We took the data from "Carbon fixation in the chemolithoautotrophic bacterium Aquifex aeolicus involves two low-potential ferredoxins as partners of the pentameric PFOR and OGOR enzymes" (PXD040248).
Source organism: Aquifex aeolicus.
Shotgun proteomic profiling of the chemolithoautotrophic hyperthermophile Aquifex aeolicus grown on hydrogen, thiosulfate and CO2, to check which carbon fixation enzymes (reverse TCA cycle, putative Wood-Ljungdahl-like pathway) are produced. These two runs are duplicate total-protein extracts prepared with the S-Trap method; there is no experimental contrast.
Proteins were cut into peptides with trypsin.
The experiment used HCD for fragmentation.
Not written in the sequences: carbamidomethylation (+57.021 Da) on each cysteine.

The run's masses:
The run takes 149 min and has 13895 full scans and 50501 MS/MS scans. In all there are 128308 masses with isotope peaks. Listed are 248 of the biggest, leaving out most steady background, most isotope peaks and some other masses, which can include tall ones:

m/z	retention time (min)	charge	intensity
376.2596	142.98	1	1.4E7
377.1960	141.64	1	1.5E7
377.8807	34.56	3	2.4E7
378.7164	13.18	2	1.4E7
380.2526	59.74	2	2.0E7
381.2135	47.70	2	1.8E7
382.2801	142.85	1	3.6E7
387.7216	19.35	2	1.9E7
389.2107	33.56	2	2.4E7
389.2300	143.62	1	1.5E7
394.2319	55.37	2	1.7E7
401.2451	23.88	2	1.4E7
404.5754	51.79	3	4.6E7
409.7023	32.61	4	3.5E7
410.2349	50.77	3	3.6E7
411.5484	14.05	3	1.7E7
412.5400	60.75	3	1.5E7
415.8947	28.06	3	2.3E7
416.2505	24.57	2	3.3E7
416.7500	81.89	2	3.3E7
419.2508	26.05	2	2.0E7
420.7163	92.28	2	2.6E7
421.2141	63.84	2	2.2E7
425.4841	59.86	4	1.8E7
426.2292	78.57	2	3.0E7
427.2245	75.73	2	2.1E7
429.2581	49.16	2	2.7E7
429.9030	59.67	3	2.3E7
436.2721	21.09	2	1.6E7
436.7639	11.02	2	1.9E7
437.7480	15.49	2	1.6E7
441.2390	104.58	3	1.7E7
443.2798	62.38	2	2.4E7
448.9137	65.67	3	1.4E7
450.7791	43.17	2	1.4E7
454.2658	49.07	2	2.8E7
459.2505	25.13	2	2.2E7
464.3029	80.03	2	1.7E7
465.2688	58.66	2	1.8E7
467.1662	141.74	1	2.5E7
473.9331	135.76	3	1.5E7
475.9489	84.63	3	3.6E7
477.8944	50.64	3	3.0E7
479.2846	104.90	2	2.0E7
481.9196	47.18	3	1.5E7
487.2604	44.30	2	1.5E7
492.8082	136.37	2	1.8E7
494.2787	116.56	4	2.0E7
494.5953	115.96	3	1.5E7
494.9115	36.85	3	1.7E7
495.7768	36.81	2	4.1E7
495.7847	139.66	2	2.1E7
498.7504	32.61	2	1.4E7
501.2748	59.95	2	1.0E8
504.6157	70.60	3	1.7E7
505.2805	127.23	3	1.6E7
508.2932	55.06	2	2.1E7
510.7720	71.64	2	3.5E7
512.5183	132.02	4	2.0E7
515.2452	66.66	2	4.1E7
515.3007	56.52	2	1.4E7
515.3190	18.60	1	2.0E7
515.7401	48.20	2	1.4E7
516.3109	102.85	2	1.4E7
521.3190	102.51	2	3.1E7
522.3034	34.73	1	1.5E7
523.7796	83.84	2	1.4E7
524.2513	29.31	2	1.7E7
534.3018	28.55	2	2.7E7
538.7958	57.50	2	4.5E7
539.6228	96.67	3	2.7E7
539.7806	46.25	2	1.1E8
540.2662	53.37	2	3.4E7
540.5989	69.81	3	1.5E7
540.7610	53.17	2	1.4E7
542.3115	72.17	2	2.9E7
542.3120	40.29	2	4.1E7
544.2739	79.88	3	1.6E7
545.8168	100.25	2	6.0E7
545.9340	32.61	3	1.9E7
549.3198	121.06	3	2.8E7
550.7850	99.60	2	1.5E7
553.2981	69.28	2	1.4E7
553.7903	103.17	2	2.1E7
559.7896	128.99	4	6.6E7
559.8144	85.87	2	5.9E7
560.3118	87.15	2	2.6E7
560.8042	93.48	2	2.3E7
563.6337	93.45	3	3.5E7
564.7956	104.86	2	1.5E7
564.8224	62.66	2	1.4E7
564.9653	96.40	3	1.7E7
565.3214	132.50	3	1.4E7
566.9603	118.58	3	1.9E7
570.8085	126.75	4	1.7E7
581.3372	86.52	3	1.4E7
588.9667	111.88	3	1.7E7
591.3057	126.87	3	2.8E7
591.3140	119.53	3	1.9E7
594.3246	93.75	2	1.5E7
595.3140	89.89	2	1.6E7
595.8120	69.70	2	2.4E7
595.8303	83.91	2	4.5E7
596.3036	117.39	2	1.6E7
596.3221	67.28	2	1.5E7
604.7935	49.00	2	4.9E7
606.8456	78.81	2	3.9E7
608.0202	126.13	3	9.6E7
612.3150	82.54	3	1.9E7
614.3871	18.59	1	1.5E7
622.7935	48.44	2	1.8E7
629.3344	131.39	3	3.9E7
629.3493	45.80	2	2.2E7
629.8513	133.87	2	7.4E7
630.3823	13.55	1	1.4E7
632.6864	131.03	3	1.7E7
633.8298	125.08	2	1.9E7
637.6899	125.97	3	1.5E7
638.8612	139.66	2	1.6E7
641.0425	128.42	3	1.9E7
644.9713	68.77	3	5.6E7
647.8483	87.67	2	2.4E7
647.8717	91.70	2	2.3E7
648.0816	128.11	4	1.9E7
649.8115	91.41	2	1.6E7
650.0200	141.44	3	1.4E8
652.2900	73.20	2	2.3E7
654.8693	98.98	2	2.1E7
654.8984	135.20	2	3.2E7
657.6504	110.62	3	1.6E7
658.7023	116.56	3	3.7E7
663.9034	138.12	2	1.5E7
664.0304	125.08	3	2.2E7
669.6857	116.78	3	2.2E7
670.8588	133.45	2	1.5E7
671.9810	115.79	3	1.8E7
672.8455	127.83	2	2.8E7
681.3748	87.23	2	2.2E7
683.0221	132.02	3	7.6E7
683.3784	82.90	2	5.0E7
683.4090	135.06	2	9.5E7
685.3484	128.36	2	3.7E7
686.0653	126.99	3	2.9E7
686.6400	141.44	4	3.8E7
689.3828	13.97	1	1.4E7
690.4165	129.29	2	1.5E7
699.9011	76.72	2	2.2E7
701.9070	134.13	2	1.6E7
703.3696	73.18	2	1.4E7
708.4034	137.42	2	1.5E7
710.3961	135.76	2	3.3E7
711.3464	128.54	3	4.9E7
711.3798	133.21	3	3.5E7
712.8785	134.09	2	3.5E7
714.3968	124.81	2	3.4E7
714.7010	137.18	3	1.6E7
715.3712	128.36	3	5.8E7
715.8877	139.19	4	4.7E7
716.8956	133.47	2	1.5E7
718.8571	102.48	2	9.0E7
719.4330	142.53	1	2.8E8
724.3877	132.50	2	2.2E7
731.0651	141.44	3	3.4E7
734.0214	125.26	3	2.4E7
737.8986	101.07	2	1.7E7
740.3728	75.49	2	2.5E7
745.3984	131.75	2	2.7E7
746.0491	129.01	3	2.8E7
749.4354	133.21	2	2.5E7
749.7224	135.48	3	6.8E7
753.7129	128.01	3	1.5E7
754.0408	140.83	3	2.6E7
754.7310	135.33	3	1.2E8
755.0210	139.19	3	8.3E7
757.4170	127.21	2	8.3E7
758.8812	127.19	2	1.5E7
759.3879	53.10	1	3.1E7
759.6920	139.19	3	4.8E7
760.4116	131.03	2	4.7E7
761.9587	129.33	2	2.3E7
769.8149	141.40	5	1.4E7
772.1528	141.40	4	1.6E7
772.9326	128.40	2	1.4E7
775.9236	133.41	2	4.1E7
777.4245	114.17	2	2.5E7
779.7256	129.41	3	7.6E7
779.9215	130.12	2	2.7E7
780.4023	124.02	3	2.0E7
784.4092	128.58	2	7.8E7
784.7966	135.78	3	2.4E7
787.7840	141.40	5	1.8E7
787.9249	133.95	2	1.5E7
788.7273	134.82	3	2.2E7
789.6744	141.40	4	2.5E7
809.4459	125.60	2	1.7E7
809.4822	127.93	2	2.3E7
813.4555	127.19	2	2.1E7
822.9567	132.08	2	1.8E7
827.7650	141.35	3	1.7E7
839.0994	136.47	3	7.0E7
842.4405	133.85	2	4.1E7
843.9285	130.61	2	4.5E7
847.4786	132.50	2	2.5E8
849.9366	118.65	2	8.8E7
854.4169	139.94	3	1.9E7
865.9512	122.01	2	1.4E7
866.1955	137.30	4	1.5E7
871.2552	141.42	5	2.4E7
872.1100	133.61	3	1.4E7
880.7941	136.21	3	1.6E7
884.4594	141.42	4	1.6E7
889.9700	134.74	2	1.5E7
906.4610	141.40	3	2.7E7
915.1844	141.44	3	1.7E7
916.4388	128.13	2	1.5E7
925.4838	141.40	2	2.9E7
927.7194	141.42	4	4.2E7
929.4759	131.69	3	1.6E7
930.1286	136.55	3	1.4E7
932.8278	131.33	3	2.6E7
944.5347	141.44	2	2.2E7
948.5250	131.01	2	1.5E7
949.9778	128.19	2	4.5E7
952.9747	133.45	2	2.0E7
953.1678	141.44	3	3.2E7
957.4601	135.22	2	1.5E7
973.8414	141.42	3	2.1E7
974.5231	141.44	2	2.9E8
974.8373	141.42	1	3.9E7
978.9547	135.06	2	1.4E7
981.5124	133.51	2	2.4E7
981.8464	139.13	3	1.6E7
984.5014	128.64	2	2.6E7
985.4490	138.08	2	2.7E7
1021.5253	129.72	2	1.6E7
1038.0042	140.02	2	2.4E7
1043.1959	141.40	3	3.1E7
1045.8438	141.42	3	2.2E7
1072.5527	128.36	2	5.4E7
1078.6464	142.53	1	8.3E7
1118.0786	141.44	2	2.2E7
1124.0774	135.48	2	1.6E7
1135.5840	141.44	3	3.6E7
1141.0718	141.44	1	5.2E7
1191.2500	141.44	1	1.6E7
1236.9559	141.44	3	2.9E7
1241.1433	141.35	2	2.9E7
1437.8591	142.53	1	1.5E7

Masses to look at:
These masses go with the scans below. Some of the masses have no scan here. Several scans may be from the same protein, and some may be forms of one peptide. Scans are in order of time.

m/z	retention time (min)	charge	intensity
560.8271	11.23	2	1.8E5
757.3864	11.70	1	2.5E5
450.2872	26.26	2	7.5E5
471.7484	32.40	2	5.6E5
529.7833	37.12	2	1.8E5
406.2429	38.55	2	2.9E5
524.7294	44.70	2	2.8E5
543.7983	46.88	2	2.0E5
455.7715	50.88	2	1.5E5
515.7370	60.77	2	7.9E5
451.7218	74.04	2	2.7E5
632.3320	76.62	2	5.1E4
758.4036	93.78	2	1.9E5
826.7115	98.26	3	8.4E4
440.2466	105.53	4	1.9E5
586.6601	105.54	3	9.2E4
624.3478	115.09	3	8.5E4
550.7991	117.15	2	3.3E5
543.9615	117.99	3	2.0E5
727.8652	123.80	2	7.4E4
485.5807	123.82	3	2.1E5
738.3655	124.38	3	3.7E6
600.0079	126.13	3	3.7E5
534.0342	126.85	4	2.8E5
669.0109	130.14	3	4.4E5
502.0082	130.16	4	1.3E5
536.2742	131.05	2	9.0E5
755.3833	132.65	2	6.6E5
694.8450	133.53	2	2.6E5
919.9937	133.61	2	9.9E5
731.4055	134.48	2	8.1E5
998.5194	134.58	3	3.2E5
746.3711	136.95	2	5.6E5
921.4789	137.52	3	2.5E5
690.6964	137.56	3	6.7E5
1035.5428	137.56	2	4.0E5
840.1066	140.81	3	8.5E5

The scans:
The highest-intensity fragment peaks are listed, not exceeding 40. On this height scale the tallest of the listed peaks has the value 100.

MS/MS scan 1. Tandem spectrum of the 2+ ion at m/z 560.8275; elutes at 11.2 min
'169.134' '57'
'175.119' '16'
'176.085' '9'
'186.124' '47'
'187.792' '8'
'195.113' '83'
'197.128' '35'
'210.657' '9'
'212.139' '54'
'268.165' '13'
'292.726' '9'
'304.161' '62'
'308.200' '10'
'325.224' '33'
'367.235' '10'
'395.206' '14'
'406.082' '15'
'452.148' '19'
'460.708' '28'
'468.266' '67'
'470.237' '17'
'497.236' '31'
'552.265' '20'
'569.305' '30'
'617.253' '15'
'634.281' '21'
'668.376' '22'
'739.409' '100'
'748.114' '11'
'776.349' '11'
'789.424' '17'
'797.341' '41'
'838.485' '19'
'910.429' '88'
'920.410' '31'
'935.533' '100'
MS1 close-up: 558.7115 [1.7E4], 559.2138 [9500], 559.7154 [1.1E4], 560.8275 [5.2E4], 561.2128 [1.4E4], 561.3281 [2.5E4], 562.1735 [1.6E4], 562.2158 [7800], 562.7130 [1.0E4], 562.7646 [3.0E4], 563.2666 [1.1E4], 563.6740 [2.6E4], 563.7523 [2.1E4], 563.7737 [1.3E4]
Shortlist: {"GKPVAVVGHEK": "99%"}
Peak labels:
186.124  b2
268.165  b6-17^2
325.224  internal-KPV
367.235  internal-PVAV
395.206  y3-18
468.266  y9^2
470.237  y4
569.305  y5
668.376  y6
739.409  y7
838.485  y8
935.533  y9

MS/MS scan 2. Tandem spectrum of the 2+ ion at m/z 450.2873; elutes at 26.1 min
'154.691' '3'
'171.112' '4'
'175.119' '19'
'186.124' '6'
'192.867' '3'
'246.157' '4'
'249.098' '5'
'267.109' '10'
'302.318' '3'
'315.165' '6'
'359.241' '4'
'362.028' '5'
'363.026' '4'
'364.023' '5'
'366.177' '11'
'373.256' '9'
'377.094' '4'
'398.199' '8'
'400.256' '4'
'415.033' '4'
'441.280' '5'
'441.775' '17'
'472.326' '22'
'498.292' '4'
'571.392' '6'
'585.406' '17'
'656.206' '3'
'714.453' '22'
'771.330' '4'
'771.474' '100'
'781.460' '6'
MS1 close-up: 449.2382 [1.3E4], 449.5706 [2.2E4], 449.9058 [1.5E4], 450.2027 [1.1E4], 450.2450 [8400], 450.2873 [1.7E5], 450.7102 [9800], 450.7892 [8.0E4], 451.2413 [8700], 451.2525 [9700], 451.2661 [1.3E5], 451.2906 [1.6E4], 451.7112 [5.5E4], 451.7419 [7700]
Shortlist: {"KGEIVVVR": "98%"}
Peak labels:
175.119  y1
186.124  b2
315.165  b3
373.256  y3
441.280  prec-18^2
441.775  prec-17^2
472.326  y4
585.406  y5
714.453  y6
771.474  y7

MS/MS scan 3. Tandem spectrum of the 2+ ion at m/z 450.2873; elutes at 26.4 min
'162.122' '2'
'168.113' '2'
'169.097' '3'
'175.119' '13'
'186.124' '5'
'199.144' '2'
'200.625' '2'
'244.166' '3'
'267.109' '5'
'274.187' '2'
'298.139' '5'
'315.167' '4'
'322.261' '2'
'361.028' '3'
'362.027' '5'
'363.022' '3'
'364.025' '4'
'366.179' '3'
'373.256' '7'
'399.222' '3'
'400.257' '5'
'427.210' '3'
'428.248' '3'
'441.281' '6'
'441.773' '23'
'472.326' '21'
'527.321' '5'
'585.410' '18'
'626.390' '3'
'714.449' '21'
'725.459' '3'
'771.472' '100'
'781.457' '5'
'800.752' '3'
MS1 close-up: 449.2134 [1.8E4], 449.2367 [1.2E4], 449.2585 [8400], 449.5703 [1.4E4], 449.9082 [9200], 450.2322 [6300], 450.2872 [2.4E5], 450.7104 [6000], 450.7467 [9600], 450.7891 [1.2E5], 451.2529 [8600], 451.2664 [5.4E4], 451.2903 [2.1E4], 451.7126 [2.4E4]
Same precursor as scan 2 and at about the same time. The peaks in common include scan 2's b2, b3, y1, y3, y4, y5, y6 and y7.
Shortlist: {"KGEIVVVR": "98%"}
Peak labels:
168.113  b2-18
169.097  b2-17
175.119  y1
186.124  b2
199.144  internal-VV
274.187  y2
298.139  b3-17
315.167  b3
373.256  y3
399.222  internal-GEIV
400.257  a4
428.248  b4
441.281  prec-18^2
441.773  prec-17^2
472.326  y4
527.321  b5
585.410  y5
626.390  b6
714.449  y6
725.459  b7
771.472  y7

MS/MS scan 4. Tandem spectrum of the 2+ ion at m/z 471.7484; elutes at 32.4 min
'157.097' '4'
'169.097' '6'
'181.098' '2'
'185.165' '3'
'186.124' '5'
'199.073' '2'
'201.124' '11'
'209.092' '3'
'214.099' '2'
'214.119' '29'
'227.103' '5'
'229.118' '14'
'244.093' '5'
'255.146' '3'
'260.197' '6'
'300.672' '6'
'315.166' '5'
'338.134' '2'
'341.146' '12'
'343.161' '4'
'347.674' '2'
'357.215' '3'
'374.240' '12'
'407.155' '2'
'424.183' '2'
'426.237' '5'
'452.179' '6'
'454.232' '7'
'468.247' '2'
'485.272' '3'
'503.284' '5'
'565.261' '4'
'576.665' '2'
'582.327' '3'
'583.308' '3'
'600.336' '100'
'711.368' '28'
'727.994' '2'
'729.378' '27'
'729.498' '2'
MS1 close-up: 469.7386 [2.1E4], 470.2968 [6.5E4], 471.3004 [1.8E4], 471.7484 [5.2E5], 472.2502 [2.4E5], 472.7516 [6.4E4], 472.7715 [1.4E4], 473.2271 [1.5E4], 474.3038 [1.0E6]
Shortlist: {"GGVEPENLK": "99%"}
Peak labels:
157.097  internal-GV
186.124  a3
201.124  internal-VE-28
209.092  internal-EP-18
214.119  b3
227.103  internal-EP
229.118  internal-VE
244.093  internal-EN
260.197  y2
300.672  y5^2
315.166  a4
341.146  internal-PEN
343.161  b4
357.215  y3-17
374.240  y3
454.232  internal-PENL
485.272  y4-18
503.284  y4
582.327  y5-18
583.308  y5-17
600.336  y5
711.368  y6-18
729.378  y6

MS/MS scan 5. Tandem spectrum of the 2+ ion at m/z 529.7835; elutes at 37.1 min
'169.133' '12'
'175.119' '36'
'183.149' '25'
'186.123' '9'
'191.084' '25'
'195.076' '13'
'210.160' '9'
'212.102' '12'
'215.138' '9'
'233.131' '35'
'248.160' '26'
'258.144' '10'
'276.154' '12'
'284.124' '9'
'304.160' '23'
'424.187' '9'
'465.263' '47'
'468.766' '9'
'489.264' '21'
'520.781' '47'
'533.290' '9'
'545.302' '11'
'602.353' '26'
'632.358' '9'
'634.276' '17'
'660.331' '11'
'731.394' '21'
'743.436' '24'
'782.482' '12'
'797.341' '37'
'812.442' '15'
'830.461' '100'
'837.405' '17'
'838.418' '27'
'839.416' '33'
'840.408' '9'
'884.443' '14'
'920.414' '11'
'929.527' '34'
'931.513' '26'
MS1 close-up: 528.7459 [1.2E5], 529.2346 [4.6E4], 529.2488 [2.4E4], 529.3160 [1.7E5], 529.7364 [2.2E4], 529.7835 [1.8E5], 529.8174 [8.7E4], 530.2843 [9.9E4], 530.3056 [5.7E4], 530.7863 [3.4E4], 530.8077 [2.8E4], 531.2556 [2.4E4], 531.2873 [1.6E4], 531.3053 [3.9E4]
Shortlist: {"ELRDELQR": "45%", "other": "55%"}
Peak labels:
175.119  y1
215.138  a2
465.263  y7^2
520.781  prec-18^2
545.302  y4
660.331  y5
884.443  b7
929.527  y7
Likely also present: KVVELGGVEK (2+), giving y2 276.154, y5 489.264, y6 602.353, y7 731.394, b8 782.482, y8 830.461

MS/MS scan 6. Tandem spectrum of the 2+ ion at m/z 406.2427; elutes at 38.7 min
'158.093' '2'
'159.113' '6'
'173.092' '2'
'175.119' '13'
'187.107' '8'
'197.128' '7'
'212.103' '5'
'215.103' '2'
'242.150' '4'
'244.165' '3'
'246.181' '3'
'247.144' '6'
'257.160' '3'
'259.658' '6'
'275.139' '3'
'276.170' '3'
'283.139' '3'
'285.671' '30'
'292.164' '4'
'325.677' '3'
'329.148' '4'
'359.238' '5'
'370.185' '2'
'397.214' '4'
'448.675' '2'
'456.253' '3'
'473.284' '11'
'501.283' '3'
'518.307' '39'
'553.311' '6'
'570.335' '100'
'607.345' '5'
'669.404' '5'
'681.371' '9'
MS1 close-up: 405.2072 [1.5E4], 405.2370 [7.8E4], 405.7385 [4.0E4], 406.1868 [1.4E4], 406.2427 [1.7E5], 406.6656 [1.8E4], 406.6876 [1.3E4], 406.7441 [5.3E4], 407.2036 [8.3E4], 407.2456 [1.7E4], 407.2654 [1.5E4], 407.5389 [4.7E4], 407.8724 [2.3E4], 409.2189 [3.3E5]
Shortlist: {"AAVPNALR": "99%"}
Peak labels:
158.093  y1-17
175.119  y1
197.128  internal-VP
212.103  internal-PN
242.150  b3
283.139  internal-PNA
285.671  y5^2
359.238  y3
456.253  y4-17
473.284  y4
553.311  y5-17
570.335  y5
669.404  y6

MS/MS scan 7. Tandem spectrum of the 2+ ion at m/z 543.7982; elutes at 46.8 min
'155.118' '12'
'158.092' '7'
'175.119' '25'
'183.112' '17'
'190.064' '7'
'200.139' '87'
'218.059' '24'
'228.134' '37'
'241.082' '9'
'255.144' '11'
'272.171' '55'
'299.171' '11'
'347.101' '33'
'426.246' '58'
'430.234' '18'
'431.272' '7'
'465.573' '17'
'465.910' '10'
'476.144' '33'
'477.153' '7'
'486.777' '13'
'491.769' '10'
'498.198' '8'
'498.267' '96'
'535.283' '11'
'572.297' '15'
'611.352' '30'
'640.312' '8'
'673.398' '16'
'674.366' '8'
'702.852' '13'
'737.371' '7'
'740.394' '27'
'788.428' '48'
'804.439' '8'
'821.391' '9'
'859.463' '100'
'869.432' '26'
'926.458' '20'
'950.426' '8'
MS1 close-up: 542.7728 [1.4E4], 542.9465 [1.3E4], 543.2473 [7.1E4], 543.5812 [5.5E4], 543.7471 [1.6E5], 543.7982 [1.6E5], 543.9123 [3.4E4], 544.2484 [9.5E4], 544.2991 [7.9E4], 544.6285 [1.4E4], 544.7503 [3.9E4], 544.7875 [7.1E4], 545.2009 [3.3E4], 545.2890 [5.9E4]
Shortlist: {"NLADEIQKR": "99%"}
Peak labels:
158.092  y1-17
175.119  y1
200.139  a2
228.134  b2
299.171  b3
430.234  y7^2
431.272  y3
486.777  y8^2
535.283  prec-17^2
673.398  y5
788.428  y6
859.463  y7
Likely also present: CGEEIPEPR (2+), giving b2 218.059, y2 272.171, b3 347.101, b4 476.144, y4 498.267, y5 611.352, y6 740.394, y7 869.432, y8 926.458

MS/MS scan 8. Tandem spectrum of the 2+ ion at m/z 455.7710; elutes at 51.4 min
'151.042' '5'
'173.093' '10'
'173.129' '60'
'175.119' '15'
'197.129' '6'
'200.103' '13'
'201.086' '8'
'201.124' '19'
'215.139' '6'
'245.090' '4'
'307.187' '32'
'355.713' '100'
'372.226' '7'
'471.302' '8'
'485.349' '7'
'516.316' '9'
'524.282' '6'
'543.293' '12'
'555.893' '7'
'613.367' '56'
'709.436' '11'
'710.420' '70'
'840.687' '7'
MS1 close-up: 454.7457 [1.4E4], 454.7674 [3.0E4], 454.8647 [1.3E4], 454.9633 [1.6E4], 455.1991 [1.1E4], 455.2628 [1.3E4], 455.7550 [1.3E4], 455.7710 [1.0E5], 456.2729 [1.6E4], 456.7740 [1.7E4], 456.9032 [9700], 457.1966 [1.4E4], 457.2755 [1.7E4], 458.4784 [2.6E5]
Shortlist: {"TVPPEVIR": "99%"}
Peak labels:
173.129  a2
175.119  y1
197.129  internal-VP
201.124  b2
307.187  y5^2
355.713  y6^2
516.316  y4
613.367  y5
710.420  y6

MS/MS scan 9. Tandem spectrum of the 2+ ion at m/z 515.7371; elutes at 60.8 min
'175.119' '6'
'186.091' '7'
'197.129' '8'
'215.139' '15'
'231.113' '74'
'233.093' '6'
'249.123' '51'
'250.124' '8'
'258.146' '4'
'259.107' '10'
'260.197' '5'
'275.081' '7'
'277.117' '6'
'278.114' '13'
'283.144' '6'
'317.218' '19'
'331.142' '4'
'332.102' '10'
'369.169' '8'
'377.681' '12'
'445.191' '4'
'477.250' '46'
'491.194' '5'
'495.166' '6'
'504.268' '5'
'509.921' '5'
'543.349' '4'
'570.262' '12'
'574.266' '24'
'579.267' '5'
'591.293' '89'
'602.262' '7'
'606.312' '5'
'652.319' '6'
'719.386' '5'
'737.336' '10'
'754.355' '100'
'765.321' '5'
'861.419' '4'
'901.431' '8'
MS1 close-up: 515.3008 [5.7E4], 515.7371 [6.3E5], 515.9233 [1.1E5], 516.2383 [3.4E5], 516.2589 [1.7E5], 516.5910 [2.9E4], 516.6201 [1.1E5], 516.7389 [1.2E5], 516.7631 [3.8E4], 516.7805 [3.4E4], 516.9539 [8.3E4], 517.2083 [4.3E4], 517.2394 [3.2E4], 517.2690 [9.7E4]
Shortlist: {"EFYNCGLK": "99%"}
Peak labels:
249.123  a2
259.107  b2-18
260.197  y2
275.081  internal-NC
277.117  b2
278.114  internal-YN
317.218  y3
331.142  internal-CGL
332.102  internal-NCG
369.169  y6-17^2
377.681  y6^2
477.250  y4
495.166  internal-YNCG
574.266  y5-17
591.293  y5
737.336  y6-17
754.355  y6
901.431  y7

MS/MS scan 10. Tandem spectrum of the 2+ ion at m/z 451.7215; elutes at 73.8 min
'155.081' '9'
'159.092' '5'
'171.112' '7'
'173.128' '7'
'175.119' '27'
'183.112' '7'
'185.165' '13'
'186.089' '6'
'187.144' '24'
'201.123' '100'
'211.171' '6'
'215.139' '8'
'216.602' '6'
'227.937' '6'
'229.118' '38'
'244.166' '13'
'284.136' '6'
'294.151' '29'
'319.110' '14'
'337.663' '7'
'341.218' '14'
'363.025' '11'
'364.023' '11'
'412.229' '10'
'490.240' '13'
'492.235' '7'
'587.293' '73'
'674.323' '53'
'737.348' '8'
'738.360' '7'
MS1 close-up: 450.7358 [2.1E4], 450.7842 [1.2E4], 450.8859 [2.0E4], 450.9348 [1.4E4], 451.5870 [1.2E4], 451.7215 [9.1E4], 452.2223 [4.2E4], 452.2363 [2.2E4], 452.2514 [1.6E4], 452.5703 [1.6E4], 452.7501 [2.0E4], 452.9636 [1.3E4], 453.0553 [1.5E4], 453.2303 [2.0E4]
Shortlist: {"DLSPWER": "95%"}
Peak labels:
159.092  imm W
175.119  y1
201.123  a2
229.118  b2
294.151  y4^2
337.663  y5^2
490.240  y3
587.293  y4
674.323  y5

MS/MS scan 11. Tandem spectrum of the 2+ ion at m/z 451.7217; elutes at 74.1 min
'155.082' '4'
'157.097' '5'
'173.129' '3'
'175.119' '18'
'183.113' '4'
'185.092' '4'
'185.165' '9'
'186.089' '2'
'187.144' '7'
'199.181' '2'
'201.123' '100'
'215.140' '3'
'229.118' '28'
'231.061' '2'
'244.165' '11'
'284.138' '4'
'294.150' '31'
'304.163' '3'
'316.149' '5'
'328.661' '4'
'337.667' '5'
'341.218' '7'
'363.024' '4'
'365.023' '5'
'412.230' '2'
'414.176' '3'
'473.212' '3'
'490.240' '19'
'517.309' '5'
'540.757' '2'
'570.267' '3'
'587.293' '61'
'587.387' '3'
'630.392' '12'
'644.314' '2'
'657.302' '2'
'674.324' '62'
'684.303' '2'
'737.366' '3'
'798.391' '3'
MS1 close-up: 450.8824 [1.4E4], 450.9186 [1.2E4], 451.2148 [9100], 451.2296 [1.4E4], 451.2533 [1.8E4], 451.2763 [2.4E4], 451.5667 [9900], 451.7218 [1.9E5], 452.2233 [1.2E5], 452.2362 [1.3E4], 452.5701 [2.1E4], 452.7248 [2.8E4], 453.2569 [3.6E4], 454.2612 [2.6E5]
Same precursor as scan 10 and at about the same time. The peaks in common include scan 10's b2, y1, y3, y4, y4^2, y5 and y5^2.
Shortlist: {"DLSPWER": "99%"}
Peak labels:
157.097  internal-SP-28
175.119  y1
185.092  internal-SP
201.123  a2
229.118  b2
284.138  internal-PW
294.150  y4^2
304.163  y2
316.149  b3
328.661  y5-18^2
337.667  y5^2
473.212  y3-17
490.240  y3
570.267  y4-17
587.293  y4
657.302  y5-17
674.324  y5

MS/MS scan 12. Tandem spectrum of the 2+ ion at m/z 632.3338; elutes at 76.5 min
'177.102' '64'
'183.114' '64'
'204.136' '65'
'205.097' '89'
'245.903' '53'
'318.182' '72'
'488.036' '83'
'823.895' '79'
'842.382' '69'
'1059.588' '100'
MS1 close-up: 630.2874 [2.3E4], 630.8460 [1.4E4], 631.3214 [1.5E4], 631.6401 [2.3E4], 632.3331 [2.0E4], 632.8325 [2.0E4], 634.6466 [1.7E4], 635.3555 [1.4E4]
Shortlist: {"GFLEEIGEGKGK": "90%"}
Peak labels:
177.102  a2
204.136  y2
205.097  b2
318.182  b3
1059.588  y10

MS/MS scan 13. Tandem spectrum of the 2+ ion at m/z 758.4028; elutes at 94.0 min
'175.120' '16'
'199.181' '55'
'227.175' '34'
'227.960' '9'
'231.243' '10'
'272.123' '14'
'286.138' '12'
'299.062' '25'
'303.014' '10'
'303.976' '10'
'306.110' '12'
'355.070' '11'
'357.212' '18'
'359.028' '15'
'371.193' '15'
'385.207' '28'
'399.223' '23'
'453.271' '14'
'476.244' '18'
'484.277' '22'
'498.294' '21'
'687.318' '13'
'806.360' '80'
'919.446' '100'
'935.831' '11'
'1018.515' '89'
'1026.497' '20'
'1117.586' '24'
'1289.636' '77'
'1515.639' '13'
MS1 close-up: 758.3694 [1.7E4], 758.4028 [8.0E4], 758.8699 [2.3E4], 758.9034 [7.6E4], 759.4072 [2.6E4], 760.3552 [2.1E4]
Shortlist: {"ILGDVVISQDTAER": "99%"}
Peak labels:
175.120  y1
199.181  a2
227.175  b2
272.123  internal-GDV
286.138  internal-LGD
371.193  internal-GDVV
385.207  internal-LGDV
399.223  b4
476.244  y4
498.294  b5
806.360  y7
919.446  y8
1018.515  y9
1117.586  y10
1289.636  y12

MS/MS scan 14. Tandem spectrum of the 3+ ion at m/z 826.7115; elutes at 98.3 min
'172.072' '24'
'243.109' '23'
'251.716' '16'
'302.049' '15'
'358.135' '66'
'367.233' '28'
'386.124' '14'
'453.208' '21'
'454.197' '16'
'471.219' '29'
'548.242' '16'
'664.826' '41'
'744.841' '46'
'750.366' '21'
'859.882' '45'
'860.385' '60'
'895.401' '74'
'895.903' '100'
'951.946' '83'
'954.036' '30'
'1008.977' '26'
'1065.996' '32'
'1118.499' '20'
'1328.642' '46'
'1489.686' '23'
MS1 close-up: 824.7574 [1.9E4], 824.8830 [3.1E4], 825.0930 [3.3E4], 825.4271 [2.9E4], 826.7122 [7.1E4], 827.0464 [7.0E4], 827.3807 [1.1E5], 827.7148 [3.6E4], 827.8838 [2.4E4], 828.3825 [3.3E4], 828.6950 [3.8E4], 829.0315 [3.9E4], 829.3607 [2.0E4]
Shortlist: unidentified

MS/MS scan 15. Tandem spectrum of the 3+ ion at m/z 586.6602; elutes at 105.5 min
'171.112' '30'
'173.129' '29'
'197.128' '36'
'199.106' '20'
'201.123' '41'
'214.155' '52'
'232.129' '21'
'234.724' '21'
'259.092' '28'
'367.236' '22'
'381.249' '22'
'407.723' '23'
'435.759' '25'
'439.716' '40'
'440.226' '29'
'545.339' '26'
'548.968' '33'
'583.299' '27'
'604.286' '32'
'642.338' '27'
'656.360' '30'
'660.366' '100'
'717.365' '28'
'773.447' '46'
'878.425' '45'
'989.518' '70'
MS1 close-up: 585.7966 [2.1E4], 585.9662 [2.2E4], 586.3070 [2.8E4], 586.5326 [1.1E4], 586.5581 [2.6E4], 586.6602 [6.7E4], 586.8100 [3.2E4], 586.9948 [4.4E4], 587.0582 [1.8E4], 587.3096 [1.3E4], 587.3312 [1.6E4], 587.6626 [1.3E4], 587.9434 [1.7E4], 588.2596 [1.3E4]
Shortlist: {"LGKEEVLSELDELRK": "90%"}
Peak labels:
171.112  b2
545.339  y4
656.360  b6
660.366  y5
773.447  y6
989.518  y8

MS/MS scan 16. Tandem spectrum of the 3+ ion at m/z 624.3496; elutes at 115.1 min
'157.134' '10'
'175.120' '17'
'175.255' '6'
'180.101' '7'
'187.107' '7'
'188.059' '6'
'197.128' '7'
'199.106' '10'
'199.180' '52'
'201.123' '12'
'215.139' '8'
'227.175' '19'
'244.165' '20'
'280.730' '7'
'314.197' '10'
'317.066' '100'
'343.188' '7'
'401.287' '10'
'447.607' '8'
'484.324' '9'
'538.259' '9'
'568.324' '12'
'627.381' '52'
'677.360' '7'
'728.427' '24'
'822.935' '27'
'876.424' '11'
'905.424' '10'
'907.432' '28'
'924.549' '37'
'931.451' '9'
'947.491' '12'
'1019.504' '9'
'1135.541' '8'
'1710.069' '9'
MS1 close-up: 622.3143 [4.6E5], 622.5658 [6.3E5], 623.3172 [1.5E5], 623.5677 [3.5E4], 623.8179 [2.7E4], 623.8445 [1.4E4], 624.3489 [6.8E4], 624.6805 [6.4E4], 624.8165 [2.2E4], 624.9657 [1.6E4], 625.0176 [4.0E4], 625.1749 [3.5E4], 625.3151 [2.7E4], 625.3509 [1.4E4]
Shortlist: {"ILSFDKNEPVTPELIR": "90%"}
Peak labels:
175.120  y1
197.128  internal-PV
199.106  internal-TP
199.180  a2
201.123  internal-LS
227.175  b2
314.197  y5^2
401.287  y3
627.381  y5
728.427  y6
822.935  y14^2
924.549  y8
947.491  b8

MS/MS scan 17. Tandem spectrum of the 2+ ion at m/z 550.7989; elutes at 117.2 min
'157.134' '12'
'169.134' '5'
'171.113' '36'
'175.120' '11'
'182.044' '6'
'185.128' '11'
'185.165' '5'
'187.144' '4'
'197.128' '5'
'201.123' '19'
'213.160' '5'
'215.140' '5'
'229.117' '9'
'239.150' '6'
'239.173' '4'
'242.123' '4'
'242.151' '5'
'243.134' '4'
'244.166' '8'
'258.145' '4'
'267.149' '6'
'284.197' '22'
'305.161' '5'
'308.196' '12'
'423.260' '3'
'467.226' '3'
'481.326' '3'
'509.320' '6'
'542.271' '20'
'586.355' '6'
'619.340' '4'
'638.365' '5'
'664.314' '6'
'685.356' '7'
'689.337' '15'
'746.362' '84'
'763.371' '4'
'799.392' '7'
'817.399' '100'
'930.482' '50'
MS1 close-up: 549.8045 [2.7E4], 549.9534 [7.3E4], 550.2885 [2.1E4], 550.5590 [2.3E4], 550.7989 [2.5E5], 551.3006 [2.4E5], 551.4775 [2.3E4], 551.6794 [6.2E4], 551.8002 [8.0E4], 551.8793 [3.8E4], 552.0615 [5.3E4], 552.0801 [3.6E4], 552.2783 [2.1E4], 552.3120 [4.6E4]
Shortlist: {"AVIAGFGYFR": "99%"}
Peak labels:
157.134  internal-IA-28
171.113  b2
175.120  y1
185.128  internal-IA
185.165  internal-VI-28
213.160  internal-VI
242.151  internal-IAG
284.197  b3
305.161  y2-17
542.271  y4
689.337  y5
746.362  y6
817.399  y7
930.482  y8

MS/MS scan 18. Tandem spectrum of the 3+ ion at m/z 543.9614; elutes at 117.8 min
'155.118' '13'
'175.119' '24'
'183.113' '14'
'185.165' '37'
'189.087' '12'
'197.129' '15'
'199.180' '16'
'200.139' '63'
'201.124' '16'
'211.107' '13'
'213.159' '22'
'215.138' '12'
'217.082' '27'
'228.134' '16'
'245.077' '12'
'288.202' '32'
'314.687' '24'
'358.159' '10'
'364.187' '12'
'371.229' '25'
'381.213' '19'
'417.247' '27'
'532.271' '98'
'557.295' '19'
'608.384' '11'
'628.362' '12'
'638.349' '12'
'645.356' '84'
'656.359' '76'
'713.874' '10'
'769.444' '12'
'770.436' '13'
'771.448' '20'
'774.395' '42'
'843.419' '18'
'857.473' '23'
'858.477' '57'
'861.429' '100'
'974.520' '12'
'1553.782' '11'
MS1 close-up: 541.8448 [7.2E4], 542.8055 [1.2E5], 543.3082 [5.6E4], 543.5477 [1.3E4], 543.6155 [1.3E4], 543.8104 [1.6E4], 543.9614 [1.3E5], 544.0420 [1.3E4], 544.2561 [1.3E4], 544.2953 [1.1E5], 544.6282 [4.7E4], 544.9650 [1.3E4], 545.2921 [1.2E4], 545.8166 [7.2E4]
Against scan 15, the neutral mass is about 128.10 Da lighter. Shared peaks include that scan's b6. Shifted by that mass: scan 15's y4 to 417.247 (y3 here), y5 to 532.271 (y4 here), y6 to 645.356 (y5 here), y8 to 861.429 (y7 here).
Shortlist: {"LGKEEVLSELDELR": "99%"}
Peak labels:
175.119  y1
183.113  internal-LS-18
185.165  internal-VL-28
189.087  internal-SE-28
201.124  internal-LS
213.159  internal-VL
217.082  internal-SE
245.077  internal-DE
288.202  y2
358.159  internal-EEV
417.247  y3
532.271  y4
557.295  b5
628.362  a6
638.349  b6-18
645.356  y5
656.359  b6
769.444  b7
774.395  y6
843.419  y7-18
861.429  y7
974.520  y8

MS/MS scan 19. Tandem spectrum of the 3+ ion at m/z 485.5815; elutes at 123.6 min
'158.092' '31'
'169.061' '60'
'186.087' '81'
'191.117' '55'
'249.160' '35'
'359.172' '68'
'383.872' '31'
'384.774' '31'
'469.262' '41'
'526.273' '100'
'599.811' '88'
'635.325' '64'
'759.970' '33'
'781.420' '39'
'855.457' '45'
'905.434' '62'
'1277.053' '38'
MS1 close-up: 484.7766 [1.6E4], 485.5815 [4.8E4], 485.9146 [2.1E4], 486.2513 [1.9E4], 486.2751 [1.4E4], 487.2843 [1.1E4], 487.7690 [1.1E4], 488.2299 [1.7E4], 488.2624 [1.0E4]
Shortlist: {"ANAFDYLRELDK": "85%", "other": "15%"}
Peak labels:
158.092  a2
169.061  b2-17
186.087  b2
526.273  y8^2
599.811  y9^2
635.325  y10^2

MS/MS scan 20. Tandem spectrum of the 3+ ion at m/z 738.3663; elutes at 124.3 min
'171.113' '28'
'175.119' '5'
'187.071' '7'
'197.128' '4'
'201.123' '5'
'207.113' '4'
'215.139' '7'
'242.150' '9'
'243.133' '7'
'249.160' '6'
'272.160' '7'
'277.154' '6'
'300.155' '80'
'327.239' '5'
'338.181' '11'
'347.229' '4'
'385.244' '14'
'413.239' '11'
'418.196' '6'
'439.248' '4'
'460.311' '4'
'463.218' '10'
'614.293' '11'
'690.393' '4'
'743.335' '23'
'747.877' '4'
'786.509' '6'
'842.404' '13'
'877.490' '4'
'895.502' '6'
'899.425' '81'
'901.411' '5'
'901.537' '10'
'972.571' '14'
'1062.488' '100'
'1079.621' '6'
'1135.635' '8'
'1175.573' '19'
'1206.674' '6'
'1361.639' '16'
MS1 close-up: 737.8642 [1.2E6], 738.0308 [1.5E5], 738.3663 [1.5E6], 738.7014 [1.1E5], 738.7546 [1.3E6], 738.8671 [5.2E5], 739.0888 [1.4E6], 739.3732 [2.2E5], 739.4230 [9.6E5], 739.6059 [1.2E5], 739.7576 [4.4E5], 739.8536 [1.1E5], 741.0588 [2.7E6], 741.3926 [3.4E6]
Shortlist: {"EVFGEGVYLGGGGYHPYALAR via the M+1 peak": "50%", "other": "50%"}
Peak labels:
175.119  y1
201.123  a2
690.393  y6
747.877  y14^2

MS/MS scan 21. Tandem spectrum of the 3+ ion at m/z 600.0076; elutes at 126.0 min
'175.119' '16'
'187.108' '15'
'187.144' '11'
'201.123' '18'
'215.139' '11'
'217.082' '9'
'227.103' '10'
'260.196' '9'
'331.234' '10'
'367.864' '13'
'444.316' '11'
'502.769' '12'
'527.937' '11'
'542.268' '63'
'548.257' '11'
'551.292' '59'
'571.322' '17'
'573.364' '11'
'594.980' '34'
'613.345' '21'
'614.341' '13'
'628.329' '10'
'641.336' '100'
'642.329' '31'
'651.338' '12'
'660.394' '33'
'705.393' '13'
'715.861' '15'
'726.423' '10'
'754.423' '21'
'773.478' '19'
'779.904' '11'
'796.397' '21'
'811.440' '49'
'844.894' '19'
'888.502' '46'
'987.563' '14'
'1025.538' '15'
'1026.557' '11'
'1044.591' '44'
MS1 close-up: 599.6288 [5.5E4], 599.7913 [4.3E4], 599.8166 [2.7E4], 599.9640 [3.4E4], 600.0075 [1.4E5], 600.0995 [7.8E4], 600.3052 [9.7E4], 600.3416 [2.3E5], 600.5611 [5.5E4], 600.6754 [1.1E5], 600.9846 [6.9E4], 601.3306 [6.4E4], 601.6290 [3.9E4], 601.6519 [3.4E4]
Shortlist: {"RAGAGEVIGVDISELALK": "99%"}
Peak labels:
201.123  internal-IS
217.082  internal-SE
260.196  y2
331.234  y3
444.316  y4
542.268  b6
573.364  y5
613.345  a7
641.336  b7
660.394  y6
726.423  a8
754.423  b8
773.478  y7
811.440  b9
888.502  y8
987.563  y9
1025.538  b11
1044.591  y10

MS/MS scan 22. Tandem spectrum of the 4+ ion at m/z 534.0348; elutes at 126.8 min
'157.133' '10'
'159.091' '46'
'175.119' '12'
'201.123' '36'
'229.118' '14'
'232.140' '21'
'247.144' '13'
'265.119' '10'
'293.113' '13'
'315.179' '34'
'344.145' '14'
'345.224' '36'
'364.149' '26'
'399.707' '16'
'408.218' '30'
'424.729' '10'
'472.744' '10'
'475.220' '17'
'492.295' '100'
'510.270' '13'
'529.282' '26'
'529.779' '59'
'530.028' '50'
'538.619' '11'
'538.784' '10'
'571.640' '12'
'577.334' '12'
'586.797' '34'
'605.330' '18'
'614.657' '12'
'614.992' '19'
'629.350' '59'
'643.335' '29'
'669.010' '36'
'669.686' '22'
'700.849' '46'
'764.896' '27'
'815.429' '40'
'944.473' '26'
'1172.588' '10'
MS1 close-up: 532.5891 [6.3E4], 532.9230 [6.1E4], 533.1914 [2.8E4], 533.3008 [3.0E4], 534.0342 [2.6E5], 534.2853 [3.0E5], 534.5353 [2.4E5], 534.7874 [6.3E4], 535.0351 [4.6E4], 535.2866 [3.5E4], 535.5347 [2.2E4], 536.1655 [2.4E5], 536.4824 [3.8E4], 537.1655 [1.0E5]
Shortlist: {"KYEALKDLDLEWHFIGR": "99%"}
Peak labels:
159.091  imm W
175.119  y1
201.123  internal-DL-28
229.118  internal-DL
232.140  y2
265.119  internal-YE-28
293.113  internal-YE
315.179  y5^2
344.145  internal-DLD
345.224  y3
364.149  internal-YEA
399.707  y6-17^2
408.218  y6^2
424.729  b7^2
472.744  y7^2
475.220  b4-17
492.295  y4
510.270  y12^3
529.282  y8^2
529.779  prec-17^4
530.028  prec-17^4 13C
538.784  b9^2
571.640  y14^3
577.334  a5
586.797  y9^2
605.330  b5
614.657  y15^3
614.992  y15^3 13C
629.350  y5
643.335  y10^2
669.010  y16^3
700.849  y11^2
764.896  y12^2
815.429  y6
944.473  y7
1172.588  y9

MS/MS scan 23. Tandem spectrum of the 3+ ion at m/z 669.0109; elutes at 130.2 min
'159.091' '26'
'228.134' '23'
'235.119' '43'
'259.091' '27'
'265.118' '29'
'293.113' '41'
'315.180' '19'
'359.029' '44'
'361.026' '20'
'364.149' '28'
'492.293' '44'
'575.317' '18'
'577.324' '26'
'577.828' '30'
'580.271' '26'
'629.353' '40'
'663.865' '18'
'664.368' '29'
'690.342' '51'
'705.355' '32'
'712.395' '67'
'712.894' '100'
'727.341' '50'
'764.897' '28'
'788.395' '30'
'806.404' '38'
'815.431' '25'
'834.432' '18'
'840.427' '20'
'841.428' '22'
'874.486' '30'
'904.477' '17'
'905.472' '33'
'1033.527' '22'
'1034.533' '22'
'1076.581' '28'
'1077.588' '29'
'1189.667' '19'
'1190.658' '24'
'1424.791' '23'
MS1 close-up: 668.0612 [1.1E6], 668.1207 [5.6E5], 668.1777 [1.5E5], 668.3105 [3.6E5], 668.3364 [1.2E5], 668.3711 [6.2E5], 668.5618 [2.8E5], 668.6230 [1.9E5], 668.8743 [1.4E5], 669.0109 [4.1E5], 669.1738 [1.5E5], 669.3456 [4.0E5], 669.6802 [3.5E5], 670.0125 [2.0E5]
Against scan 22, this peptide measures about 128.10 Da lighter. Recurring here: scan 22's y4, y5, y5^2, y6 and y12^2.
Shortlist: {"YEALKDLDLEWHFIGR": "90%"}
Peak labels:
159.091  imm W
265.118  a2
293.113  b2
315.180  y5^2
364.149  b3
492.293  y4
629.353  y5
764.897  y12^2
815.431  y6
Likely also present: KGDYLGATVQVIPHITEEIKESIK (4+), giving b7 705.355, b8 806.404, b9 905.472, b10 1033.527, y9 1076.581, y10 1189.667

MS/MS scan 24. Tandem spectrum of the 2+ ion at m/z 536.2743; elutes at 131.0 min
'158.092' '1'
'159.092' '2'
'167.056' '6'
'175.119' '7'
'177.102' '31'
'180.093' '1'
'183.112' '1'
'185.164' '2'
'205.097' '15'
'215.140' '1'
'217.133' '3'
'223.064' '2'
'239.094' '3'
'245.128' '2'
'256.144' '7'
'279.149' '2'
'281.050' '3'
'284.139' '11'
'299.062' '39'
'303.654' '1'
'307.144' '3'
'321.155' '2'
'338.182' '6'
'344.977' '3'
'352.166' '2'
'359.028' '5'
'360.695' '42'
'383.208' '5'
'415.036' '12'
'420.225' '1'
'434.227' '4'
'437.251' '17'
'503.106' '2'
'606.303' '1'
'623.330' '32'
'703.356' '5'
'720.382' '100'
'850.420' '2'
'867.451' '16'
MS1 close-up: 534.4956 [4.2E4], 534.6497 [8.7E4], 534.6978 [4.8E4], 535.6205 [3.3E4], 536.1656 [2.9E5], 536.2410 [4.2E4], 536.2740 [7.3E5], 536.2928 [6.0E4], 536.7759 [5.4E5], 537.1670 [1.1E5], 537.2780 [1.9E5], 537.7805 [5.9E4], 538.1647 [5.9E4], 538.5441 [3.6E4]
Shortlist: {"GFFPWVYR": "99%"}
Peak labels:
158.092  y1-17
159.092  imm W
175.119  y1
177.102  a2
205.097  b2
217.133  internal-FP-28
245.128  internal-FP
256.144  internal-PW-28
284.139  internal-PW
303.654  y4-17^2
321.155  y2-17
338.182  y2
352.166  b3
360.695  y5^2
383.208  internal-PWV
420.225  y3-17
434.227  y6^2
437.251  y3
606.303  y4-17
623.330  y4
703.356  y5-17
720.382  y5
850.420  y6-17
867.451  y6

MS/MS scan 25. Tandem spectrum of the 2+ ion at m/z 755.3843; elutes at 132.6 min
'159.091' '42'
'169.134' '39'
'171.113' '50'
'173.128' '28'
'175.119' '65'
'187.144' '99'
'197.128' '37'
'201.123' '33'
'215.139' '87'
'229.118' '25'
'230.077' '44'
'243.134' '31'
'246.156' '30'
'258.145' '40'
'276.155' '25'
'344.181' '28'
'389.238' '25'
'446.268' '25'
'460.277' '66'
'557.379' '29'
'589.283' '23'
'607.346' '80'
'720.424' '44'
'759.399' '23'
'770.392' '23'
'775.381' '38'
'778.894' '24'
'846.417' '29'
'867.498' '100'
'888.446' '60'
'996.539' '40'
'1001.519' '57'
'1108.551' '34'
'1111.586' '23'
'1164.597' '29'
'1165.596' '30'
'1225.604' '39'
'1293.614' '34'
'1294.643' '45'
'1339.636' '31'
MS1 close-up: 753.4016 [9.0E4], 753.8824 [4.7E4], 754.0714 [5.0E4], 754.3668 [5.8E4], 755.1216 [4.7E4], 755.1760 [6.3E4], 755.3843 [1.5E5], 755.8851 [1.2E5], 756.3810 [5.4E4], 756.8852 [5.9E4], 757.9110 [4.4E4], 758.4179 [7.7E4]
Shortlist: {"GLNDNEFLFALEK": "99%"}
Peak labels:
171.113  b2
258.145  y2-18
276.155  y2
389.238  y3
460.277  y4
607.346  y5
720.424  y6
867.498  y7
996.539  y8
1225.604  y10
1339.636  y11

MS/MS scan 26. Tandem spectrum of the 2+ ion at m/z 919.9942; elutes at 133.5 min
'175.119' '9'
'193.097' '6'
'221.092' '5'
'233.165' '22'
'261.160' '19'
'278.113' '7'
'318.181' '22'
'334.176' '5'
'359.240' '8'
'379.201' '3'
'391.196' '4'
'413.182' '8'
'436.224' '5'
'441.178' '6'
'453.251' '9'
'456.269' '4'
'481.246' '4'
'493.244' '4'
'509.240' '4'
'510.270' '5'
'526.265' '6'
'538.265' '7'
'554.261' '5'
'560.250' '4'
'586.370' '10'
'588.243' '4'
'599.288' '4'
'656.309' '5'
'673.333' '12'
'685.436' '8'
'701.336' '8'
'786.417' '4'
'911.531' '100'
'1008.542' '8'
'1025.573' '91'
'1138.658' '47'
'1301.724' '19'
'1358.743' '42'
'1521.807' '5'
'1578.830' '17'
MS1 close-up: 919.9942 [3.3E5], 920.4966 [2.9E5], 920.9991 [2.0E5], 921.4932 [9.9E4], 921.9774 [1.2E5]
Shortlist: {"FLGYGYINPEVNIAIR": "99%"}
Peak labels:
175.119  y1
193.097  internal-GY-28
221.092  internal-GY
233.165  a2
261.160  b2
278.113  internal-GYG
318.181  b3
334.176  internal-LGY
359.240  y3
391.196  internal-YIN
441.178  internal-GYGY
453.251  a4
456.269  y8^2
481.246  b4
510.270  a5
538.265  b5
586.370  y5
673.333  a6
685.436  y6
701.336  b6
911.531  y8
1008.542  y9-17
1025.573  y9
1138.658  y10
1301.724  y11
1358.743  y12
1521.807  y13
1578.830  y14

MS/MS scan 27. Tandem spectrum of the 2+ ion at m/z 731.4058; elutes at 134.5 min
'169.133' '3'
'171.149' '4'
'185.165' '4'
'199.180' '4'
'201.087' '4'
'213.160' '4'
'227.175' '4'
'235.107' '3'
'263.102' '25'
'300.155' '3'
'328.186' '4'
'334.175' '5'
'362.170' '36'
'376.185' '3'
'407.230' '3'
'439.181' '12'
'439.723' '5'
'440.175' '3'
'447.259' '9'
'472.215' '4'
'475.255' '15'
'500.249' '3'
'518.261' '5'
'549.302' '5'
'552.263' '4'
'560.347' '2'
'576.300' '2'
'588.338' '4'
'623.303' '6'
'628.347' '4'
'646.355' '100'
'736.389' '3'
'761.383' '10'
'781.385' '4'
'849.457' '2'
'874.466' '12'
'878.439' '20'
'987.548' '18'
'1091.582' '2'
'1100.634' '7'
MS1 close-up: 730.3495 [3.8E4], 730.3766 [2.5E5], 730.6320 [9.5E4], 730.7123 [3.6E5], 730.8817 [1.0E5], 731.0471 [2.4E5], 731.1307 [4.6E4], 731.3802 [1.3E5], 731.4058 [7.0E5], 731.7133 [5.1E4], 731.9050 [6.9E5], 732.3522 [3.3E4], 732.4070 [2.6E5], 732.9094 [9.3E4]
Shortlist: {"FDVIIIDPPSFAK": "99%"}
Peak labels:
185.165  internal-VI-28
199.180  internal-II-28
213.160  internal-VI
227.175  internal-II
235.107  a2
263.102  b2
328.186  internal-DVI
334.175  a3
362.170  b3
447.259  a4
475.255  b4
500.249  internal-PPSFA
549.302  y5
560.347  a5
588.338  b5
628.347  y6-18
646.355  y6
761.383  y7
874.466  y8
987.548  y9
1100.634  y10
Likely also present: EAVYLPPEDIALPPYNPYK (3+), giving b2 201.087, b3 300.155, y3 407.230, b5 576.300, y6 781.385, y7 878.439

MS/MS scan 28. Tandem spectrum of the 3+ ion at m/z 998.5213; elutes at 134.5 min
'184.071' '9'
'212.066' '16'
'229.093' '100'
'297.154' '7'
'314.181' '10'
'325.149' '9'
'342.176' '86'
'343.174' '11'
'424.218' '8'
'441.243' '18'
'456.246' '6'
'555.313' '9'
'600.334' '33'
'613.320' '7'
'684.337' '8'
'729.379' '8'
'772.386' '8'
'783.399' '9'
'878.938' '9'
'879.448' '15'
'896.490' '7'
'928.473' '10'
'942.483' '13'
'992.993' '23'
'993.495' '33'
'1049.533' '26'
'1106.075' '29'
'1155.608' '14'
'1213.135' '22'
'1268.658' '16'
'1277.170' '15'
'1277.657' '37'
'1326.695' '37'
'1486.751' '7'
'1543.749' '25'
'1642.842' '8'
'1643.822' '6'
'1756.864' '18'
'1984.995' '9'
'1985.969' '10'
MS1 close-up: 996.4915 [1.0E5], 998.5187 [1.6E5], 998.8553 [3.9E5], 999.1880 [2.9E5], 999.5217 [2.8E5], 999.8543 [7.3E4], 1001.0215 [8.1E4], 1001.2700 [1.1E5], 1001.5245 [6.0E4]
Shortlist: {"NNIVQDVLIEVNVGGEETKGGVEPENLK": "99%"}
Peak labels:
212.066  b2-17
229.093  b2
314.181  a3
325.149  b3-17
342.176  b3
424.218  b4-17
441.243  b4
456.246  internal-IVQD
600.334  y5
684.337  b6
729.379  y6
772.386  y15^2
783.399  b7
878.938  y17^2
879.448  b8-17
896.490  b8
928.473  y18^2
942.483  y9
992.993  y19^2
993.495  y19^2 13C
1049.533  y20^2
1106.075  y21^2
1155.608  y22^2
1213.135  y23^2
1268.658  y24-17^2
1277.170  y24^2
1326.695  y25^2
1486.751  y14
1543.749  y15
1642.842  y16
1756.864  y17
1984.995  y19

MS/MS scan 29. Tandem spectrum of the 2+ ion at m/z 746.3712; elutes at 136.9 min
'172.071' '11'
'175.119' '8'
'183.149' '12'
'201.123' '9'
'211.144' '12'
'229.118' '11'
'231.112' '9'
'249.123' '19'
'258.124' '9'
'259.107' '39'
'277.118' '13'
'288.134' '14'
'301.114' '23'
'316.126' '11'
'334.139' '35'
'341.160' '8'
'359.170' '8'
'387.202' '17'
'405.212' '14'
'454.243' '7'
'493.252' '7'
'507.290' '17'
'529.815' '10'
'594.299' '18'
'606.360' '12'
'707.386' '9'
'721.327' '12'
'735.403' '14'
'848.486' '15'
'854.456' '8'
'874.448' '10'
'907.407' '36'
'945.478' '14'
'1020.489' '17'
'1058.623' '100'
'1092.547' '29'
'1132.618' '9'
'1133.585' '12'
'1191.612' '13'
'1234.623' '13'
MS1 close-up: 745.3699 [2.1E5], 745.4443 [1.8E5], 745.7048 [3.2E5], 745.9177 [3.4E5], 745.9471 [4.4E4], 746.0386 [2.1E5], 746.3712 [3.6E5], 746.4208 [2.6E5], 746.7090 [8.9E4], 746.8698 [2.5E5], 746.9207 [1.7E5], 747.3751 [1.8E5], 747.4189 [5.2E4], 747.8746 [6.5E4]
Shortlist: {"AWTLIWCELSGR": "90%"}
Peak labels:
175.119  y1
258.124  b2
341.160  b3-18
359.170  b3
454.243  b4-18
721.327  y6
907.407  y7
1020.489  y8
1133.585  y9
1234.623  y10
Likely also present: EFGVPLIEVGVGFK (2+), giving b2 277.118, b3 334.139, y5 507.290, y6 606.360, y7 735.403, y8 848.486, y10 1058.623

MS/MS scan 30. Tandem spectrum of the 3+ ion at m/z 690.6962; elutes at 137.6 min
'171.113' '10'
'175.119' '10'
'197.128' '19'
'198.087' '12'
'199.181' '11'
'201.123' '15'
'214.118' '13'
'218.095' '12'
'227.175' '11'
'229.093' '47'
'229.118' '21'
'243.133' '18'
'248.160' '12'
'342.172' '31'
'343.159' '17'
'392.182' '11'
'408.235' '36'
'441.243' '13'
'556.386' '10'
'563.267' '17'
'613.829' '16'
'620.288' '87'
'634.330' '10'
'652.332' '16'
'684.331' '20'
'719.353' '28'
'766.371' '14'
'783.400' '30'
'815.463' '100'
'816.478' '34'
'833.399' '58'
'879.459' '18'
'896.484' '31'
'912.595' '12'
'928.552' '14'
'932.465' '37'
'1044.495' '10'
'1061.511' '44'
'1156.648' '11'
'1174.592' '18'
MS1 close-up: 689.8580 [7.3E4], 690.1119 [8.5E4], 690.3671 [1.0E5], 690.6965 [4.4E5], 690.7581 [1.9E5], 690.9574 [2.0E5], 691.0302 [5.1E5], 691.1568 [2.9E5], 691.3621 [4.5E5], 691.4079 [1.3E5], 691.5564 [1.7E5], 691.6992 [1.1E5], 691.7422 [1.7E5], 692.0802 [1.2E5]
Against scan 28, the neutral mass is about 923.48 Da lighter. The peaks in common include that scan's b2, b4, b6, b7 and b8. Shifted by that mass: that scan's y14 to 563.267 (y5 here), y15 to 620.288 (y6 here), y16 to 719.353 (y7 here), y17 to 833.399 (y8 here), y19 to 1061.511 (y10 here).
Shortlist: {"NNIVQDVLIEVNVGGEETK": "99%"}
Peak labels:
199.181  internal-LI-28
201.123  internal-EV-28
214.118  internal-VN
227.175  internal-LI
229.093  b2
229.118  internal-EV
243.133  internal-IE
248.160  y2
343.159  internal-VQD
441.243  b4
563.267  y5
620.288  y6
684.331  b6
719.353  y7
766.371  b7-17
783.400  b7
833.399  y8
879.459  b8-17
896.484  b8
932.465  y9
1061.511  y10
1174.592  y11

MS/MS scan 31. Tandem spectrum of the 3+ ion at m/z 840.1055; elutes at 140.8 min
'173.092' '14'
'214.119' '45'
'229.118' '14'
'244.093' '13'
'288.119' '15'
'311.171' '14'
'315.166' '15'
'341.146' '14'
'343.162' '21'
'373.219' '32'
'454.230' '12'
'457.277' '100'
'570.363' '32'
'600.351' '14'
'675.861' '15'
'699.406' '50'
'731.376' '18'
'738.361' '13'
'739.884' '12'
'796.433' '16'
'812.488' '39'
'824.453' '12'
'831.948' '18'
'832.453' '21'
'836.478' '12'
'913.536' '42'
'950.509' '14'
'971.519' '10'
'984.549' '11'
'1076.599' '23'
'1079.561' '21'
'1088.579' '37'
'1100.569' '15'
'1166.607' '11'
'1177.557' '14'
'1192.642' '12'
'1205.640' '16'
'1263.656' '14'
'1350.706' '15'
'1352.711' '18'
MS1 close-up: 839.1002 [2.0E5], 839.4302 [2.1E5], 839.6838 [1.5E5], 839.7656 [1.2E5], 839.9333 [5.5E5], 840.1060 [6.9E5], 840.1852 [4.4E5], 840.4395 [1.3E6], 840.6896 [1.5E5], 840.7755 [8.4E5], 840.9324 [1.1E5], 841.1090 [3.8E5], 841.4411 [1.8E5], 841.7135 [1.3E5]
Compared with scan 4, this peptide measures about 1575.81 Da heavier. The peaks in common include that scan's b3 and b4. Shifted by that mass, divided by the ion's charge: scan 4's y5^2 to 1088.579 (y18^2 here).
Shortlist: {"GGVEPENLKELFEYTLELPNVK": "90%"}
Peak labels:
214.119  b3
229.118  internal-VE
244.093  internal-EN
311.171  internal-PNV
315.166  a4
341.146  internal-PEN
343.162  b4
454.230  b9-17^2
457.277  y4
570.363  y5
699.406  y6
812.488  y7
913.536  y8
1076.599  y9
1088.579  y18^2
1166.607  b11
1205.640  y10
1352.711  y11

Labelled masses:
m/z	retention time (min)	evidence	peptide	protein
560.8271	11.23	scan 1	GKPVAVVGHEK	accA
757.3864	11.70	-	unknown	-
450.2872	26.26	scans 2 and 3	KGEIVVVR	PUA domain-containing protein (O67850)
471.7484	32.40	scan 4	GGVEPENLK	aq_274
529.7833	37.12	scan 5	ELRDELQR (only a guess)	aq_274, if the peptide is right
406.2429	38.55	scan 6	AAVPNALR	PUA domain-containing protein (O67850)
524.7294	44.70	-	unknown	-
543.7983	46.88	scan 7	NLADEIQKR	aq_274
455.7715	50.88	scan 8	TVPPEVIR	aq_274
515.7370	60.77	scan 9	EFYNCGLK	aq_274
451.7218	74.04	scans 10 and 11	DLSPWER	accA
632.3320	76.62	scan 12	GFLEEIGEGKGK	acuC1
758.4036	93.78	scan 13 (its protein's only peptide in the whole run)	ILGDVVISQDTAER	ybeY (rests on one peptide)
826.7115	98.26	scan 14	unknown	-
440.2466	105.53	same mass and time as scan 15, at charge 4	LGKEEVLSELDELRK	accA
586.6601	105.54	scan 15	LGKEEVLSELDELRK	accA
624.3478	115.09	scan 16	ILSFDKNEPVTPELIR	PUA domain-containing protein (O67850)
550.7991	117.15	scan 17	AVIAGFGYFR	accA
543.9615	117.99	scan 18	LGKEEVLSELDELR	accA
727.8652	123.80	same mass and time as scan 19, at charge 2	ANAFDYLRELDK	PUA domain-containing protein (O67850)
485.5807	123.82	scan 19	ANAFDYLRELDK	PUA domain-containing protein (O67850)
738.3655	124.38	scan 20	EVFGEGVYLGGGGYHPYALAR via the M+1 peak (only a guess)	acuC1, if the peptide is right
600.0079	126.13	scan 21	RAGAGEVIGVDISELALK	PUA domain-containing protein (O67850)
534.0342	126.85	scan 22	KYEALKDLDLEWHFIGR	aq_274
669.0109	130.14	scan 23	YEALKDLDLEWHFIGR	aq_274
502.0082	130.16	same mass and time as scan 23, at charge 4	YEALKDLDLEWHFIGR	aq_274
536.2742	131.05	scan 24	GFFPWVYR	PUA domain-containing protein (O67850)
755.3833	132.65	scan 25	GLNDNEFLFALEK	acuC1
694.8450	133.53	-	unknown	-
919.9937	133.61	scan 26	FLGYGYINPEVNIAIR	PUA domain-containing protein (O67850)
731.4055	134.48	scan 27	FDVIIIDPPSFAK	PUA domain-containing protein (O67850)
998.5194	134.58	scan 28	NNIVQDVLIEVNVGGEETKGGVEPENLK	aq_274
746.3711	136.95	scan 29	AWTLIWCELSGR	acuC1
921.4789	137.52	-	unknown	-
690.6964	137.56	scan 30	NNIVQDVLIEVNVGGEETK	aq_274
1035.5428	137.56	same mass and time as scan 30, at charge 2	NNIVQDVLIEVNVGGEETK	aq_274
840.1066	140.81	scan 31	GGVEPENLKELFEYTLELPNVK	aq_274

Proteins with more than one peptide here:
- Scans 1, 10, 11, 15, 17 and 18: 5 peptides of Acetyl-coenzyme A carboxylase carboxyl transferase subunit alpha (accA, O67260). These scans cover residues 31-45, 57-63 and 100-120 of its 323 residues.
- Scans 2, 3, 6, 16, 19, 21, 24, 26 and 27: 8 peptides of PUA domain-containing protein (aq_2071, O67850). These scans cover residues 16-23, 35-42, 48-79, 237-254, 273-284, 289-301 and 304-311 of its 391 residues.
- Scans 4, 7, 8, 9, 22, 23, 28, 30 and 31: 9 peptides of Pyridoxal phosphate homeostasis protein (aq_274, O66631). These scans cover residues 36-51, 64-80, 103-111 and 115-155 of its 228 residues. Scan 5 may belong here too.
- Scans 12, 25 and 29: 3 peptides of Acetoin utilization protein AcuC (acuC1, O67135). These scans cover residues 203-214, 225-237 and 305-316 of its 375 residues. Scan 20 may belong here too.